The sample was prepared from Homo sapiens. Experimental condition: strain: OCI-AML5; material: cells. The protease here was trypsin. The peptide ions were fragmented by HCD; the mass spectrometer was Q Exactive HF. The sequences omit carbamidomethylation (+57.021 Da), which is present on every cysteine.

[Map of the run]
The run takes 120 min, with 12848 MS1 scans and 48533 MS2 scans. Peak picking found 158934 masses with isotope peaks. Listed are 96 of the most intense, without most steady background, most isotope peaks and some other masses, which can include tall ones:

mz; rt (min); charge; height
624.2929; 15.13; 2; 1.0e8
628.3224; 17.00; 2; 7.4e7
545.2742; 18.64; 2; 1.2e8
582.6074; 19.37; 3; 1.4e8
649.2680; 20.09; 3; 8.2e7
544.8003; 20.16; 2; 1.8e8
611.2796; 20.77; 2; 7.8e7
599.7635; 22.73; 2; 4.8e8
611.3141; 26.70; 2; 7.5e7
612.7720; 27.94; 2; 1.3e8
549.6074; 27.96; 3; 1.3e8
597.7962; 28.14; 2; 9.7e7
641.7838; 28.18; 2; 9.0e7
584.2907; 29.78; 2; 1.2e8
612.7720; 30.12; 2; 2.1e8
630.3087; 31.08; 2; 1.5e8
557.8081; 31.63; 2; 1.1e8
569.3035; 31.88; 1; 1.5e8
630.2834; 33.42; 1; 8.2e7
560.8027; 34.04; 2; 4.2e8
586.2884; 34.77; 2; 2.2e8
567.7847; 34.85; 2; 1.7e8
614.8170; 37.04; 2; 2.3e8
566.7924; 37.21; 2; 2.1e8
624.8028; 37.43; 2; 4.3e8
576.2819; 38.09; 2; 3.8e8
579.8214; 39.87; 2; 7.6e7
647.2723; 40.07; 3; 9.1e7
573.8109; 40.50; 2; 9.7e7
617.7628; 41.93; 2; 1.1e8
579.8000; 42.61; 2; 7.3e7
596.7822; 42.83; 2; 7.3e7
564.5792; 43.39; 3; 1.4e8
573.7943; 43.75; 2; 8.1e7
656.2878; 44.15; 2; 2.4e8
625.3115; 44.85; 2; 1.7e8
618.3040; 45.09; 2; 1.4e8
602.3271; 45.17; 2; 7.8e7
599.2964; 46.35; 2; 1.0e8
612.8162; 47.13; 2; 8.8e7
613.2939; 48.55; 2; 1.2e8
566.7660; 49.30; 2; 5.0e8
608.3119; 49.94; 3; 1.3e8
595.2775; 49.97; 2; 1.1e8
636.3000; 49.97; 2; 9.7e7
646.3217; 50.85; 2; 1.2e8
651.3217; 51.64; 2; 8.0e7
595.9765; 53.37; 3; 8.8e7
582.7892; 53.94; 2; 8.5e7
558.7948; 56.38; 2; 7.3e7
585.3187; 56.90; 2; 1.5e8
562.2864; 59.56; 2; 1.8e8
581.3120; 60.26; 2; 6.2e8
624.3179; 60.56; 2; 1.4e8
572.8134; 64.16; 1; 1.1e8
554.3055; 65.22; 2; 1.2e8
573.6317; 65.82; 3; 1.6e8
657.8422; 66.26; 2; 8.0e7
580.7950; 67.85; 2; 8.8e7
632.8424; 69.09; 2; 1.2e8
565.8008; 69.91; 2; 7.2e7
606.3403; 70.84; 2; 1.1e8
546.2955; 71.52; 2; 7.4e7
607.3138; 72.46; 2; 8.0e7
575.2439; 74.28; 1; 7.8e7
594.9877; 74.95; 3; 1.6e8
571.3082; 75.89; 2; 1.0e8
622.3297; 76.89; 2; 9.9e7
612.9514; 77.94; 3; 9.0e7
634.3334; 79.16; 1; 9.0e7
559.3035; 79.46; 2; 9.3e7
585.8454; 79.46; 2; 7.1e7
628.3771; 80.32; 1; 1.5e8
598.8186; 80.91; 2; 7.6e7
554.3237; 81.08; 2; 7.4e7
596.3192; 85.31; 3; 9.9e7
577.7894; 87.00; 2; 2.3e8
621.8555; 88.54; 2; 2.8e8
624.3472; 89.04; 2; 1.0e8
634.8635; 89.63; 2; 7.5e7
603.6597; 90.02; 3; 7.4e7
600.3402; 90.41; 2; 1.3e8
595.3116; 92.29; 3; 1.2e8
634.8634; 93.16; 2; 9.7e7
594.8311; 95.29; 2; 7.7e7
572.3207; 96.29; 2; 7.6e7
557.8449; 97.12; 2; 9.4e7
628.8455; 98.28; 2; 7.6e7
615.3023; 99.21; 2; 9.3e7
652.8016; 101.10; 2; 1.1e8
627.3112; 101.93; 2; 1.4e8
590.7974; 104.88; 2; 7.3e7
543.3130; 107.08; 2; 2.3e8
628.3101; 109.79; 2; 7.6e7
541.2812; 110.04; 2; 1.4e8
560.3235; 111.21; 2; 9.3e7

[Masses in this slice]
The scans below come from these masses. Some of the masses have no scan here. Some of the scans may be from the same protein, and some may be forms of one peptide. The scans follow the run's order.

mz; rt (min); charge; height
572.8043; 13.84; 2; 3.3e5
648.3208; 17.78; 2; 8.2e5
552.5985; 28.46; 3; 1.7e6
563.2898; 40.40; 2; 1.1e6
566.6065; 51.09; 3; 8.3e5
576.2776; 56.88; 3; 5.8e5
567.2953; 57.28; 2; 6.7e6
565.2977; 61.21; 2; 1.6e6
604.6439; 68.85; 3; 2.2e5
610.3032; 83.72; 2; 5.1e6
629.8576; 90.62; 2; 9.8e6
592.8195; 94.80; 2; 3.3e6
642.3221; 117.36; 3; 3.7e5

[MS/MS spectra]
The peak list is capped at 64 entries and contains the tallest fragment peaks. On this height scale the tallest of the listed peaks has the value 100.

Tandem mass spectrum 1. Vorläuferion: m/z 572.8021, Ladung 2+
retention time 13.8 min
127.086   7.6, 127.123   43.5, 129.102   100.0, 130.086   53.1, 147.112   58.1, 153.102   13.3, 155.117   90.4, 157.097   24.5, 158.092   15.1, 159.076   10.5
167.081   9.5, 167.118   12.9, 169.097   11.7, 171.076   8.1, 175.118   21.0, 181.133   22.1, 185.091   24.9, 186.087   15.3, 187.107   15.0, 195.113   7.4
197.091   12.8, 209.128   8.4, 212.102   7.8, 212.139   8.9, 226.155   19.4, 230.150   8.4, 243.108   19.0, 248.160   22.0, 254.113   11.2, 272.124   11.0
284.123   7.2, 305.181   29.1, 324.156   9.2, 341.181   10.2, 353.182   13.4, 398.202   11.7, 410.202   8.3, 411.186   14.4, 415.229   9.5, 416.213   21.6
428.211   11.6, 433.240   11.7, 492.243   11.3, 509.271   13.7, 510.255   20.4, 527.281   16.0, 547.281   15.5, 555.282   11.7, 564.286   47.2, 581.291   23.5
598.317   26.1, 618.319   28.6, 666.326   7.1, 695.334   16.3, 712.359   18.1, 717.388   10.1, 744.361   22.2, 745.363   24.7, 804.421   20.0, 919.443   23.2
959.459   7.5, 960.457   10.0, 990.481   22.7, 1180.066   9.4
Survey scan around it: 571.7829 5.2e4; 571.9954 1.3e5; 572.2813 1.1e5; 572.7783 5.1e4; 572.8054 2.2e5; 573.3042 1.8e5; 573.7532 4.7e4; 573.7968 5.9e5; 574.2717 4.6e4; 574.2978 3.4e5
Candidate peptides: {"[Delta:H(2)C(2)]-KADSVANQGTK": "good, 90%"}
Marked peaks: 127.123 -> a1, 129.102 -> y1-H2O, 130.086 -> y1-NH3, 147.112 -> y1, 155.117 -> b1, 158.092 -> int AN-CO, 159.076 -> int GT, 169.097 -> int SV-H2O, 186.087 -> int AN, 187.107 -> int SV, 209.128 -> b2-NH3, 226.155 -> b2, 230.150 -> y2-H2O, 243.108 -> int NQ, 248.160 -> y2, 305.181 -> y3, 324.156 -> b3-NH3, 341.181 -> b3, 410.202 -> b4-H2O, 411.186 -> b4-NH3, 415.229 -> y4-H2O, 416.213 -> y4-NH3, 428.211 -> b4, 433.240 -> y4, 509.271 -> b5-H2O, 510.255 -> b5-NH3, 527.281 -> b5, 547.281 -> y5, 564.286 -> precursor-NH3(2+), 581.291 -> b6-NH3, 598.317 -> b6, 618.319 -> y6, 695.334 -> b7-NH3, 712.359 -> b7, 717.388 -> y7, 804.421 -> y8, 919.443 -> y9, 990.481 -> y10

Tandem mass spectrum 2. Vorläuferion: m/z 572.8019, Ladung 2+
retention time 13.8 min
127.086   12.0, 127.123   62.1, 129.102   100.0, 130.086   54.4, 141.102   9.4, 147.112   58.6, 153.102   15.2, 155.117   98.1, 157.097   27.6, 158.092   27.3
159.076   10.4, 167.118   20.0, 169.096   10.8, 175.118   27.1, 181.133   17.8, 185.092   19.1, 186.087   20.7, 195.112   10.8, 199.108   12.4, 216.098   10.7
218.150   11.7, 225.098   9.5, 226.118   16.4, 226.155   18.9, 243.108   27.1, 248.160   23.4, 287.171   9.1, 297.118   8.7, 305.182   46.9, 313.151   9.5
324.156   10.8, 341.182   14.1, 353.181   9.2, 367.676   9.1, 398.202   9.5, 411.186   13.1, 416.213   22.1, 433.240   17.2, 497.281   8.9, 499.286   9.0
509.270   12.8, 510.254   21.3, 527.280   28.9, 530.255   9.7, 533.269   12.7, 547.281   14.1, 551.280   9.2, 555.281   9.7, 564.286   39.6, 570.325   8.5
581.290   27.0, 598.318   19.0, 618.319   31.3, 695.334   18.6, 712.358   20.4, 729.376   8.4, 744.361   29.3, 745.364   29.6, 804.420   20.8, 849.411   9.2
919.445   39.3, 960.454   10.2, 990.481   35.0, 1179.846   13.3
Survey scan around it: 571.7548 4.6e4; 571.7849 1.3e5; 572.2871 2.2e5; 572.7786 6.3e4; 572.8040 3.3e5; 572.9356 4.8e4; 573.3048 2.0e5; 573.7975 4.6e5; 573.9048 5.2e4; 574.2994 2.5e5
The same precursor as scan 1 and at about the same time. The peaks in common include scan 1's y2, y3, y4, y5, y6, y8, y9 and y10.
Candidate peptides: {"[Delta:H(2)C(2)]-KADSVANQGTK": "good, 90%"}
Marked peaks: 127.123 -> a1, 129.102 -> y1-H2O, 130.086 -> y1-NH3, 147.112 -> y1, 155.117 -> b1, 158.092 -> int AN-CO, 159.076 -> int GT, 186.087 -> int AN, 226.155 -> b2, 243.108 -> int NQ, 248.160 -> y2, 287.171 -> y3-H2O, 305.182 -> y3, 324.156 -> b3-NH3, 341.182 -> b3, 411.186 -> b4-NH3, 416.213 -> y4-NH3, 433.240 -> y4, 499.286 -> a5, 509.270 -> b5-H2O, 510.254 -> b5-NH3, 527.280 -> b5, 530.255 -> y5-NH3, 547.281 -> y5, 564.286 -> precursor-NH3(2+), 570.325 -> a6, 581.290 -> b6-NH3, 598.318 -> b6, 618.319 -> y6, 695.334 -> b7-NH3, 712.358 -> b7, 804.420 -> y8, 919.445 -> y9, 990.481 -> y10

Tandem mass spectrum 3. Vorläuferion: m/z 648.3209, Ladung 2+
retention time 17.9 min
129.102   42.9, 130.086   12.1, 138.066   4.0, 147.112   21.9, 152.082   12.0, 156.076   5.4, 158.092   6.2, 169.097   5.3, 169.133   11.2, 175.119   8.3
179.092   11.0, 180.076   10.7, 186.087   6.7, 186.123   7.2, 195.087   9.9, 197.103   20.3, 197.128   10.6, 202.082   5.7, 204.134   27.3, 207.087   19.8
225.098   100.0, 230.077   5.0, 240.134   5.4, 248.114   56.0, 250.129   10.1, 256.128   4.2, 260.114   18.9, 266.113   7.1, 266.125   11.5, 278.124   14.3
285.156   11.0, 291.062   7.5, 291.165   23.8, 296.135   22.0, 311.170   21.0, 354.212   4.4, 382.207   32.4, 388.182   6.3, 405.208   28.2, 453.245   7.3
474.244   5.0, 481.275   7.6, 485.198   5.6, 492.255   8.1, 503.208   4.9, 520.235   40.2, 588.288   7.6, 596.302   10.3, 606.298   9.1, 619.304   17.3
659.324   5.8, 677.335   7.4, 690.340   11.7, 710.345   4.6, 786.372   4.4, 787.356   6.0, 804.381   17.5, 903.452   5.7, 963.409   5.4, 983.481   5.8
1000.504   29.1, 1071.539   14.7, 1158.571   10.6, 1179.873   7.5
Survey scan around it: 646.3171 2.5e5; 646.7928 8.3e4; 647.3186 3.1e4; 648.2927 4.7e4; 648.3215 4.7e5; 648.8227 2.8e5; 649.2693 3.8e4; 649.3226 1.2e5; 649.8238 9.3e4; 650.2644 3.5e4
Candidate peptides: {"HSAPVNAVDNSGK": "firm, 99%"}
Marked peaks: 129.102 -> y1-H2O, 130.086 -> y1-NH3, 147.112 -> y1, 158.092 -> int NA-CO, 169.097 -> int AP, 169.133 -> int PV-CO, 186.087 -> int NA, 186.123 -> y2-H2O, 197.103 -> a2, 197.128 -> int PV, 202.082 -> int NS, 204.134 -> y2, 207.087 -> b2-H2O, 225.098 -> b2, 230.077 -> int DN, 256.128 -> int SAP, 278.124 -> b3-H2O, 285.156 -> int VNA, 291.165 -> y3, 296.135 -> b3, 311.170 -> int PVN, 382.207 -> int APVN, 388.182 -> y4-NH3, 405.208 -> y4, 474.244 -> b5-H2O, 481.275 -> int PVNAV, 492.255 -> b5, 503.208 -> y5-NH3, 520.235 -> y5, 588.288 -> b6-H2O, 596.302 -> int PVNAVD, 606.298 -> b6, 619.304 -> y6, 659.324 -> b7-H2O, 677.335 -> b7, 690.340 -> y7, 786.372 -> y8-H2O, 787.356 -> y8-NH3, 804.381 -> y8, 903.452 -> y9, 983.481 -> y10-NH3, 1000.504 -> y10, 1071.539 -> y11, 1158.571 -> y12

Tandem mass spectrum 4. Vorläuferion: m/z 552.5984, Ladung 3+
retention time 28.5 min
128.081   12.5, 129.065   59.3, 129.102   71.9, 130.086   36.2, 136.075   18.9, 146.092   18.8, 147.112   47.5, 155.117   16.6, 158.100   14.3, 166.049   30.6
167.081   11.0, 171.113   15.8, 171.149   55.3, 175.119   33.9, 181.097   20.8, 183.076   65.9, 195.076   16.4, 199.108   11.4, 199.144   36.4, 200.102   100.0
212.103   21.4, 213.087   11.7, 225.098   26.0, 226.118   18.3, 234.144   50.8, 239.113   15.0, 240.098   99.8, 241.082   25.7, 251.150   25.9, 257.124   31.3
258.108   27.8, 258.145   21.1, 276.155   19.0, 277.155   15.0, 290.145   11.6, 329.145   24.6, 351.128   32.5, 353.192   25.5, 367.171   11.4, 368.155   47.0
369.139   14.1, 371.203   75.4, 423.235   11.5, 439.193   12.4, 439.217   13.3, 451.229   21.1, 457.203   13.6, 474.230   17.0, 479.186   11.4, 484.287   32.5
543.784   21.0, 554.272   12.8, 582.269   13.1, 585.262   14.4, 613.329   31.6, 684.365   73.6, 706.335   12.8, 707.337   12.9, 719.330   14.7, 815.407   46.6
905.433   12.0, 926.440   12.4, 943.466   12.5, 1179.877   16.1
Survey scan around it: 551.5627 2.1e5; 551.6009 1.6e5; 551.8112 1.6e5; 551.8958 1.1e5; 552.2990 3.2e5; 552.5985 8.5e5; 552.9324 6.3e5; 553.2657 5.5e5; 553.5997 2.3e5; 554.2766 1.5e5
Candidate peptides: {"AQEQQQQMAELHSK": "firm, 99%"}
Marked peaks: 129.102 -> y1-H2O, 130.086 -> y1-NH3, 147.112 -> y1, 183.076 -> b2-NH3, 200.102 -> b2, 234.144 -> y2, 329.145 -> b3, 353.192 -> y3-H2O, 371.203 -> y3, 439.193 -> b4-H2O, 451.229 -> int AELH, 457.203 -> b4, 484.287 -> y4, 585.262 -> b5, 613.329 -> y5, 684.365 -> y6, 815.407 -> y7, 926.440 -> y8-NH3, 943.466 -> y8

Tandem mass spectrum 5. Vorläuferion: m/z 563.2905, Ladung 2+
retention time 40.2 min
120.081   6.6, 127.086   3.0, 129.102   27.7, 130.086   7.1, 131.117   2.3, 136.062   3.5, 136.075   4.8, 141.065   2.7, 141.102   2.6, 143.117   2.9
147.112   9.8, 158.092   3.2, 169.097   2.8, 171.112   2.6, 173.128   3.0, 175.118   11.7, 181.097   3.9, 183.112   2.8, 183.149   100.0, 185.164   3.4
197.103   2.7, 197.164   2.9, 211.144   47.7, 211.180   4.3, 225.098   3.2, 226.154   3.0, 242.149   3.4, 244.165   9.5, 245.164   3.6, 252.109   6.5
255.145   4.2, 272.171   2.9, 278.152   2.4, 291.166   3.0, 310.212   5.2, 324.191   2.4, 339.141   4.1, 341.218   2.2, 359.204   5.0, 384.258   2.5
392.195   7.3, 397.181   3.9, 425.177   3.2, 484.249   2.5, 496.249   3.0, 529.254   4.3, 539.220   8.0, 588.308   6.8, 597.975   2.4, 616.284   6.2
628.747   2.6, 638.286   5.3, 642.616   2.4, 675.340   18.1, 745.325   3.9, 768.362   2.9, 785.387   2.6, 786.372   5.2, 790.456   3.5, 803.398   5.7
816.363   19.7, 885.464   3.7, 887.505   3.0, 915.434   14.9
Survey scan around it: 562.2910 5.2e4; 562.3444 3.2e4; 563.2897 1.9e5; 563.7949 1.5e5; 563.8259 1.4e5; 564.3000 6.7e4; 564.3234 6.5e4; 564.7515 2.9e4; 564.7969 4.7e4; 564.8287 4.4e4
Candidate peptides: {"[Delta:H(2)C(2)]-ALVAESHNMK": "fair, 80%"}
Marked peaks: 129.102 -> y1-H2O, 130.086 -> y1-NH3, 143.117 -> int VA-CO, 147.112 -> y1, 171.112 -> int VA, 183.149 -> a2, 197.103 -> int SH-CO, 211.144 -> b2, 225.098 -> int SH, 252.109 -> int HN, 278.152 -> y2, 310.212 -> b3, 339.141 -> int SHN, 392.195 -> y3, 425.177 -> int AESH, 529.254 -> y4, 616.284 -> y5, 745.325 -> y6, 816.363 -> y7, 915.434 -> y8

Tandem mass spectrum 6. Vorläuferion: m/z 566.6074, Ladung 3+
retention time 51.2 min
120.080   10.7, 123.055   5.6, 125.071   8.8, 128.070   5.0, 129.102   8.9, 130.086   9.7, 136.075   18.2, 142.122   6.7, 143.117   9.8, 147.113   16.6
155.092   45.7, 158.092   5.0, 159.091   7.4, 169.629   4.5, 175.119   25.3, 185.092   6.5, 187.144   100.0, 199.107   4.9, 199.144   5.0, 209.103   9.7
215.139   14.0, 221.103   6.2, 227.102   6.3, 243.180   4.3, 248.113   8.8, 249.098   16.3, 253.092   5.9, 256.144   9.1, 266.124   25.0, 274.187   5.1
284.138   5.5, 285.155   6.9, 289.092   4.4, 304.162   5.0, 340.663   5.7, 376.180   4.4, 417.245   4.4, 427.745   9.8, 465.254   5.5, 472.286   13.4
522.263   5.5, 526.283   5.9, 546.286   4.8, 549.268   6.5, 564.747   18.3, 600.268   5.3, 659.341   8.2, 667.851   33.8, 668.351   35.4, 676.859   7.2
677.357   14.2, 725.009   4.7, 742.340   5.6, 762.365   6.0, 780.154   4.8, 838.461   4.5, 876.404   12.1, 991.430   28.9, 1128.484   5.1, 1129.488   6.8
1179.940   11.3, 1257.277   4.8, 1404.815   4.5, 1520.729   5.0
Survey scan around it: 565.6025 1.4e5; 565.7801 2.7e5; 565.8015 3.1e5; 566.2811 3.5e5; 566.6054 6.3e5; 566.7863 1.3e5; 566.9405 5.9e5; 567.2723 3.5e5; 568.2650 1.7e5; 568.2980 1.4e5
Candidate peptides: {"TILGNAHDNSEELER": "firm, 99%"}
Marked peaks: 158.092 -> y1-NH3, 175.119 -> y1, 187.144 -> a2, 215.139 -> b2, 285.155 -> int LGN, 304.162 -> y2, 417.245 -> y3, 546.286 -> y4, 564.747 -> y9(2+), 600.268 -> y10(2+), 742.340 -> y13(2+), 762.365 -> y6, 876.404 -> y7, 991.430 -> y8, 1128.484 -> y9, 1129.488 -> y9 M+1

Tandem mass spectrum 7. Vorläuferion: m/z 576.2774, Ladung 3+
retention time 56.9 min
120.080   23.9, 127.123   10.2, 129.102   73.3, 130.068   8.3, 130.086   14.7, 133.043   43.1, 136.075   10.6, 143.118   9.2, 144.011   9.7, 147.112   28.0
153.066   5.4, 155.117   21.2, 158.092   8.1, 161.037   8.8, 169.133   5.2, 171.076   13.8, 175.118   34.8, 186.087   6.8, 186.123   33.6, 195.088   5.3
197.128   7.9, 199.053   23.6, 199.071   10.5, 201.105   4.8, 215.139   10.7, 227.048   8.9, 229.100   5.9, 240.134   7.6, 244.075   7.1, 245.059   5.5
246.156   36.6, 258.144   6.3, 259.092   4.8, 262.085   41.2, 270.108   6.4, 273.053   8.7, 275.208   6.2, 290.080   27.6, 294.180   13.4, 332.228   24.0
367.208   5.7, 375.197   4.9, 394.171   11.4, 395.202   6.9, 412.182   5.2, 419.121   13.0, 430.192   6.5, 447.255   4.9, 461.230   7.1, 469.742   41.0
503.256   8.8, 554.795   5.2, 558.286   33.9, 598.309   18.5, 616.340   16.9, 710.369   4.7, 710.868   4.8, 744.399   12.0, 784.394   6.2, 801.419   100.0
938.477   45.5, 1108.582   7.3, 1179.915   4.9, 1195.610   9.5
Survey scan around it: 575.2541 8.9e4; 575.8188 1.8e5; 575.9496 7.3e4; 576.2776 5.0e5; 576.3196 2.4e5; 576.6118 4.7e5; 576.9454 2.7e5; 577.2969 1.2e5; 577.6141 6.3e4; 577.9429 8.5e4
Candidate peptides: {"CEELSGLHGQLQEAR": "firm, 99%"}
Marked peaks: 133.043 -> a1, 158.092 -> y1-NH3, 175.118 -> y1, 186.087 -> int GQ, 195.088 -> int HG, 240.134 -> int LSG-H2O, 246.156 -> y2, 258.144 -> int LSG, 259.092 -> int EE, 262.085 -> a2, 290.080 -> b2, 375.197 -> y3, 395.202 -> int SGLH, 419.121 -> b3, 461.230 -> y8-NH3(2+), 469.742 -> y8(2+), 503.256 -> y4, 554.795 -> y10(2+), 598.309 -> y11(2+), 616.340 -> y5, 710.369 -> y13-H2O(2+), 710.868 -> y13-H2O(2+) M+1, 744.399 -> y6, 784.394 -> y7-NH3, 801.419 -> y7, 938.477 -> y8, 1108.582 -> y10, 1195.610 -> y11

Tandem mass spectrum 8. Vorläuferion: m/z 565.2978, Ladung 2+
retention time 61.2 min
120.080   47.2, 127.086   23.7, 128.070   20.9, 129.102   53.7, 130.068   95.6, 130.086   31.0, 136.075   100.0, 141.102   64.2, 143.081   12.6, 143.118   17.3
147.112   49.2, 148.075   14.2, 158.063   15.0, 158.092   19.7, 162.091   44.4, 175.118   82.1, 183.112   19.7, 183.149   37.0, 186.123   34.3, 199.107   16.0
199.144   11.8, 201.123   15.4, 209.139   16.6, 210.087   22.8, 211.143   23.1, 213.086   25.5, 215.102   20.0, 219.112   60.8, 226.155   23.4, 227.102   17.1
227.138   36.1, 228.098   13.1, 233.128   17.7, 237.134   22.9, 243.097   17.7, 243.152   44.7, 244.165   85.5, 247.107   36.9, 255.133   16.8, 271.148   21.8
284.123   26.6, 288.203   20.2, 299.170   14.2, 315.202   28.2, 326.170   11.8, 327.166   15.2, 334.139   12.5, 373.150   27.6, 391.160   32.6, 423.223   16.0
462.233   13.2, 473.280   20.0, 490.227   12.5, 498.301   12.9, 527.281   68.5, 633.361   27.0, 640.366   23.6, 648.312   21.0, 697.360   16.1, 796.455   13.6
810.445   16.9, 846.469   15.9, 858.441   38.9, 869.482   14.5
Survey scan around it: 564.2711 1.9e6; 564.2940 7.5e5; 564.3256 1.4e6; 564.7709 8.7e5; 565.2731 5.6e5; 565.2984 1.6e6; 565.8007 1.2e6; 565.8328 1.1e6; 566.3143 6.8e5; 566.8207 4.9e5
Candidate peptides: {"[Delta:H(2)C(2)]-YGSGVLPDAPK": "good, 90%"}
Marked peaks: 129.102 -> y1-H2O, 130.086 -> y1-NH3, 136.075 -> immonium Y, 147.112 -> y1, 162.091 -> a1, 219.112 -> a2, 226.155 -> y2-H2O, 227.138 -> y2-NH3, 244.165 -> y2, 247.107 -> b2, 284.123 -> int PDA, 315.202 -> y3, 326.170 -> int LPD, 334.139 -> b3, 373.150 -> b4-H2O, 391.160 -> b4, 462.233 -> a5, 490.227 -> b5, 527.281 -> y5, 640.366 -> y6, 796.455 -> y8

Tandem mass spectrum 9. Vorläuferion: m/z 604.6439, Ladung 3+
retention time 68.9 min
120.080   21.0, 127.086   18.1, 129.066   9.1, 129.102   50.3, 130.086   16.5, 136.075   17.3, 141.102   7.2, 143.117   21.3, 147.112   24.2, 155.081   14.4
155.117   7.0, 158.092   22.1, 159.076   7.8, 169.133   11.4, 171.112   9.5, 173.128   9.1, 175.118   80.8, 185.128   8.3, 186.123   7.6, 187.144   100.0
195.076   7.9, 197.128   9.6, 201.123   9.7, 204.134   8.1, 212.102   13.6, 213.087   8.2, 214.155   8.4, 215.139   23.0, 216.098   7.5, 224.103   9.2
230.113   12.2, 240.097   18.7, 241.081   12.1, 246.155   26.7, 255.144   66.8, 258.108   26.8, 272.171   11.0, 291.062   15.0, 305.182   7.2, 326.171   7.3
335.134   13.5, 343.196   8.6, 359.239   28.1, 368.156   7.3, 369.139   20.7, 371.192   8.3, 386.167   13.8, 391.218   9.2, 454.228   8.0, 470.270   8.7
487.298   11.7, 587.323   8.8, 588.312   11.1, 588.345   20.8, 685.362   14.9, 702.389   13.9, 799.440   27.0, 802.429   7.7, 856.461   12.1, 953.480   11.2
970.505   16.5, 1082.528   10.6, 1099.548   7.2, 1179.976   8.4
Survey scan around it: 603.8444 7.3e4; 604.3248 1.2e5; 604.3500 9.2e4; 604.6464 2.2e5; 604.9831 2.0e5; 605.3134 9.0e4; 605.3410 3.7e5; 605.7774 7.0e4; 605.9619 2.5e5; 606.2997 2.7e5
Candidate peptides: {"TLQEQLENGPNTQLAR": "firm, 99%"}
Marked peaks: 127.086 -> int GP-CO, 155.081 -> int GP, 158.092 -> y1-NH3, 175.118 -> y1, 185.128 -> int LA, 187.144 -> a2, 197.128 -> b2-H2O, 212.102 -> int PN, 215.139 -> b2, 216.098 -> int NT, 230.113 -> int TQ, 240.097 -> int QE-H2O, 246.155 -> y2, 258.108 -> int QE, 326.171 -> b3-NH3, 343.196 -> b3, 359.239 -> y3, 368.156 -> int QEQ-H2O, 371.192 -> int LQE, 386.167 -> int QEQ, 391.218 -> y7-H2O(2+), 454.228 -> b4-H2O, 470.270 -> y4-NH3, 487.298 -> y4, 588.345 -> y5, 685.362 -> y6-NH3, 702.389 -> y6, 799.440 -> y7, 856.461 -> y8, 953.480 -> y9-NH3, 970.505 -> y9, 1082.528 -> y10-NH3, 1099.548 -> y10

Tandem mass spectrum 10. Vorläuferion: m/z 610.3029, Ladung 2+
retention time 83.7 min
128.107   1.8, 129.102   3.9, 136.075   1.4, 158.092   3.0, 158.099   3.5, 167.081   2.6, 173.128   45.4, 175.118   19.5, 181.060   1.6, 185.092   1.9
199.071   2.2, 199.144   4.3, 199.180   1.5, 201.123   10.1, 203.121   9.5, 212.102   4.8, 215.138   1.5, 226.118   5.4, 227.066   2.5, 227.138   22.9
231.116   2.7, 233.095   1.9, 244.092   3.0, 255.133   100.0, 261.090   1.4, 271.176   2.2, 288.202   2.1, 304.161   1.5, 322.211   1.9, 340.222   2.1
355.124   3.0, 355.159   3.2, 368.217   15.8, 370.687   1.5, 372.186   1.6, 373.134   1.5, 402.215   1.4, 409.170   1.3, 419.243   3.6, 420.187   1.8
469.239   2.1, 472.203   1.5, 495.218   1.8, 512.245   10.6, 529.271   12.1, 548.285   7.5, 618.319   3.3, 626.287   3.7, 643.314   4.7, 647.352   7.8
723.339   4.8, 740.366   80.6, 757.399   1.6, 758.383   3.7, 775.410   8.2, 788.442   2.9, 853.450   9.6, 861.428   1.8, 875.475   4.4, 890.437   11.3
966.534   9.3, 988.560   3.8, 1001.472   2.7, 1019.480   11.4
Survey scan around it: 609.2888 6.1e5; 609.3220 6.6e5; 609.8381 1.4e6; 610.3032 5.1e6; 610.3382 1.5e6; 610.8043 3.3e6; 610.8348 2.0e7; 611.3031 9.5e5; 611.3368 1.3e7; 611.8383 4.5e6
Candidate peptides: {"SLEDQVEMLR": "firm, 99%"}
Marked peaks: 158.092 -> y1-NH3, 173.128 -> a2, 175.118 -> y1, 201.123 -> b2, 271.176 -> y2-NH3, 288.202 -> y2, 355.124 -> int EDQ-H2O, 373.134 -> int EDQ, 402.215 -> y3-NH3, 419.243 -> y3, 472.203 -> int EDQV, 548.285 -> y4, 647.352 -> y5, 757.399 -> y6-H2O, 758.383 -> y6-NH3, 775.410 -> y6, 890.437 -> y7, 1001.472 -> y8-H2O, 1019.480 -> y8

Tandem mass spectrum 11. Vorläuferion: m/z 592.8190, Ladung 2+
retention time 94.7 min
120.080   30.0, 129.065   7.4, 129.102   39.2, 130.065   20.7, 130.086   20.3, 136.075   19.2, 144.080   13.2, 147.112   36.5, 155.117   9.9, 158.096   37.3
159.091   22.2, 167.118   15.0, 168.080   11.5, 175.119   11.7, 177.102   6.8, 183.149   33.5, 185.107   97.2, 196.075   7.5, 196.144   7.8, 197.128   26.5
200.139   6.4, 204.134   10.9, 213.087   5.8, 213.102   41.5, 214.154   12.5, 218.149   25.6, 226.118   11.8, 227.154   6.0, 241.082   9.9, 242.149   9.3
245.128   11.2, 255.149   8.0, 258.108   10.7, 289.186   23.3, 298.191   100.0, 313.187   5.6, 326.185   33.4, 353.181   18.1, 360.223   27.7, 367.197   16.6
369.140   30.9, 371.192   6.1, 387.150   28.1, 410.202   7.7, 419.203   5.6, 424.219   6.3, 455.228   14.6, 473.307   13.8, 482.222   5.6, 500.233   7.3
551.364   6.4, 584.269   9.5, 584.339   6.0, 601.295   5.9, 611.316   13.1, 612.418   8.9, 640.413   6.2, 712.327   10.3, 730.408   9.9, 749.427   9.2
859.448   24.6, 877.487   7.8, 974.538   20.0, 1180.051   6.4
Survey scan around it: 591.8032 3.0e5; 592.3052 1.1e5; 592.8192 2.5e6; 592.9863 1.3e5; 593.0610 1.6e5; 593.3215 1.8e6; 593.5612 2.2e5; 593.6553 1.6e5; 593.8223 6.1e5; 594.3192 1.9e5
Candidate peptides: {"[Delta:H(2)C(2)]-LWEEQLAAAK": "good, 90%"}
Marked peaks: 129.102 -> y1-H2O, 130.086 -> y1-NH3, 147.112 -> y1, 159.091 -> immonium W, 200.139 -> y2-H2O, 218.149 -> y2, 289.186 -> y3, 298.191 -> a2, 313.187 -> int QLA, 326.185 -> b2, 353.181 -> int EQL-H2O, 360.223 -> y4, 369.140 -> int EEQ-H2O, 371.192 -> int EQL, 387.150 -> int EEQ, 455.228 -> b3, 473.307 -> y5, 500.233 -> int EEQL, 584.269 -> b4, 584.339 -> y6-NH3, 712.327 -> b5, 730.408 -> y7, 859.448 -> y8

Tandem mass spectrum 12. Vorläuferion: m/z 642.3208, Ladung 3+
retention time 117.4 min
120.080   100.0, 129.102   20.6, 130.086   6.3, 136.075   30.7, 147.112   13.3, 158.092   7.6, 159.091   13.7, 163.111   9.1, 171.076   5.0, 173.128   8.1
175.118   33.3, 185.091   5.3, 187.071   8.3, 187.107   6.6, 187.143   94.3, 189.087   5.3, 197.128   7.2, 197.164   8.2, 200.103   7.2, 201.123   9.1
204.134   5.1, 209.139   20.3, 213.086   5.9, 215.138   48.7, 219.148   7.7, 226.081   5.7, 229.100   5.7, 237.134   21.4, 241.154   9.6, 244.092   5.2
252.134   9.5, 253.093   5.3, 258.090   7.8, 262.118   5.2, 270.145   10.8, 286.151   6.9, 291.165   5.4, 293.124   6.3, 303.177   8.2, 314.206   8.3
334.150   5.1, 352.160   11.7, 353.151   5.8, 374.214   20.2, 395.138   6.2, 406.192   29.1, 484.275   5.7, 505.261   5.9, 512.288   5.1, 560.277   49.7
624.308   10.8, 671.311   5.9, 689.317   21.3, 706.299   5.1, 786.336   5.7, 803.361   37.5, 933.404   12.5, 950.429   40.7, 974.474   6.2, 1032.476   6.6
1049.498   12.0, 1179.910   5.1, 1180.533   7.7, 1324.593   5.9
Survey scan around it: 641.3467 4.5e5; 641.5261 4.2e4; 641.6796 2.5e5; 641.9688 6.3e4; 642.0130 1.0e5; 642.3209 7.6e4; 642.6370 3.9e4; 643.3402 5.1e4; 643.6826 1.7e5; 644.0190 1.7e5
Candidate peptides: {"TLVSTVGSMVFNEGEAQR": "firm, 99%"}
Marked peaks: 120.080 -> immonium F, 158.092 -> y1-NH3, 171.076 -> int ST-H2O, 173.128 -> int TV-CO, 175.118 -> y1, 187.071 -> int EG, 187.107 -> int VS, 187.143 -> a2, 189.087 -> int ST, 197.128 -> b2-H2O, 200.103 -> int AQ, 201.123 -> int TV, 215.138 -> b2, 226.081 -> int NE-H2O, 244.092 -> int NE, 252.134 -> y4(2+), 262.118 -> int FN, 286.151 -> y2-NH3, 303.177 -> y2, 314.206 -> b3, 374.214 -> y3, 484.275 -> b5-H2O, 560.277 -> y5, 671.311 -> y6-H2O, 689.317 -> y6, 786.336 -> y7-NH3, 803.361 -> y7, 933.404 -> y8-NH3, 950.429 -> y8, 1032.476 -> y9-NH3, 1049.498 -> y9, 1180.533 -> y10, 1324.593 -> y12

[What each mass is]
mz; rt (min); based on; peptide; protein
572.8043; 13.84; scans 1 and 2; [Delta:H(2)C(2)]-KADSVANQGTK; RRBP1
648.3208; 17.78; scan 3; HSAPVNAVDNSGK; ANKRD44
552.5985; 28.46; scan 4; AQEQQQQMAELHSK; RRBP1
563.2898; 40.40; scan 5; [Delta:H(2)C(2)]-ALVAESHNMK (uncertain); RTF1, if the peptide is right
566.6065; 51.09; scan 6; TILGNAHDNSEELER; ANKRD44
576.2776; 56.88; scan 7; CEELSGLHGQLQEAR; RRBP1
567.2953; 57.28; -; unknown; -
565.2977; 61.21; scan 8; [Delta:H(2)C(2)]-YGSGVLPDAPK; RTF1
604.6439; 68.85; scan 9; TLQEQLENGPNTQLAR; RRBP1
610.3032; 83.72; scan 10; SLEDQVEMLR; PRKCSH
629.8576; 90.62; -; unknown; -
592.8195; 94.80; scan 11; [Delta:H(2)C(2)]-LWEEQLAAAK; PRKCSH
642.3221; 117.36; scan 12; TLVSTVGSMVFNEGEAQR; RRBP1

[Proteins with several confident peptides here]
- Scans 1, 2, 4, 7, 9 and 12: 5 peptides of Ribosome-binding protein 1 (RRBP1, Q9P2E9). These scans cover residues 549-559, 652-669, 782-797, 908-921 and 933-947 of its 1410 residues.
- Scans 3 and 6: 2 peptides of Serine/threonine-protein phosphatase 6 regulatory ankyrin repeat subunit B (ANKRD44, Q8N8A2). These scans cover residues 488-502 and 861-873 of its 993 residues.
- Scans 10 and 11: 2 peptides of Glucosidase 2 subunit beta (PRKCSH, P14314). These scans cover residues 168-177 and 197-206 of its 528 residues.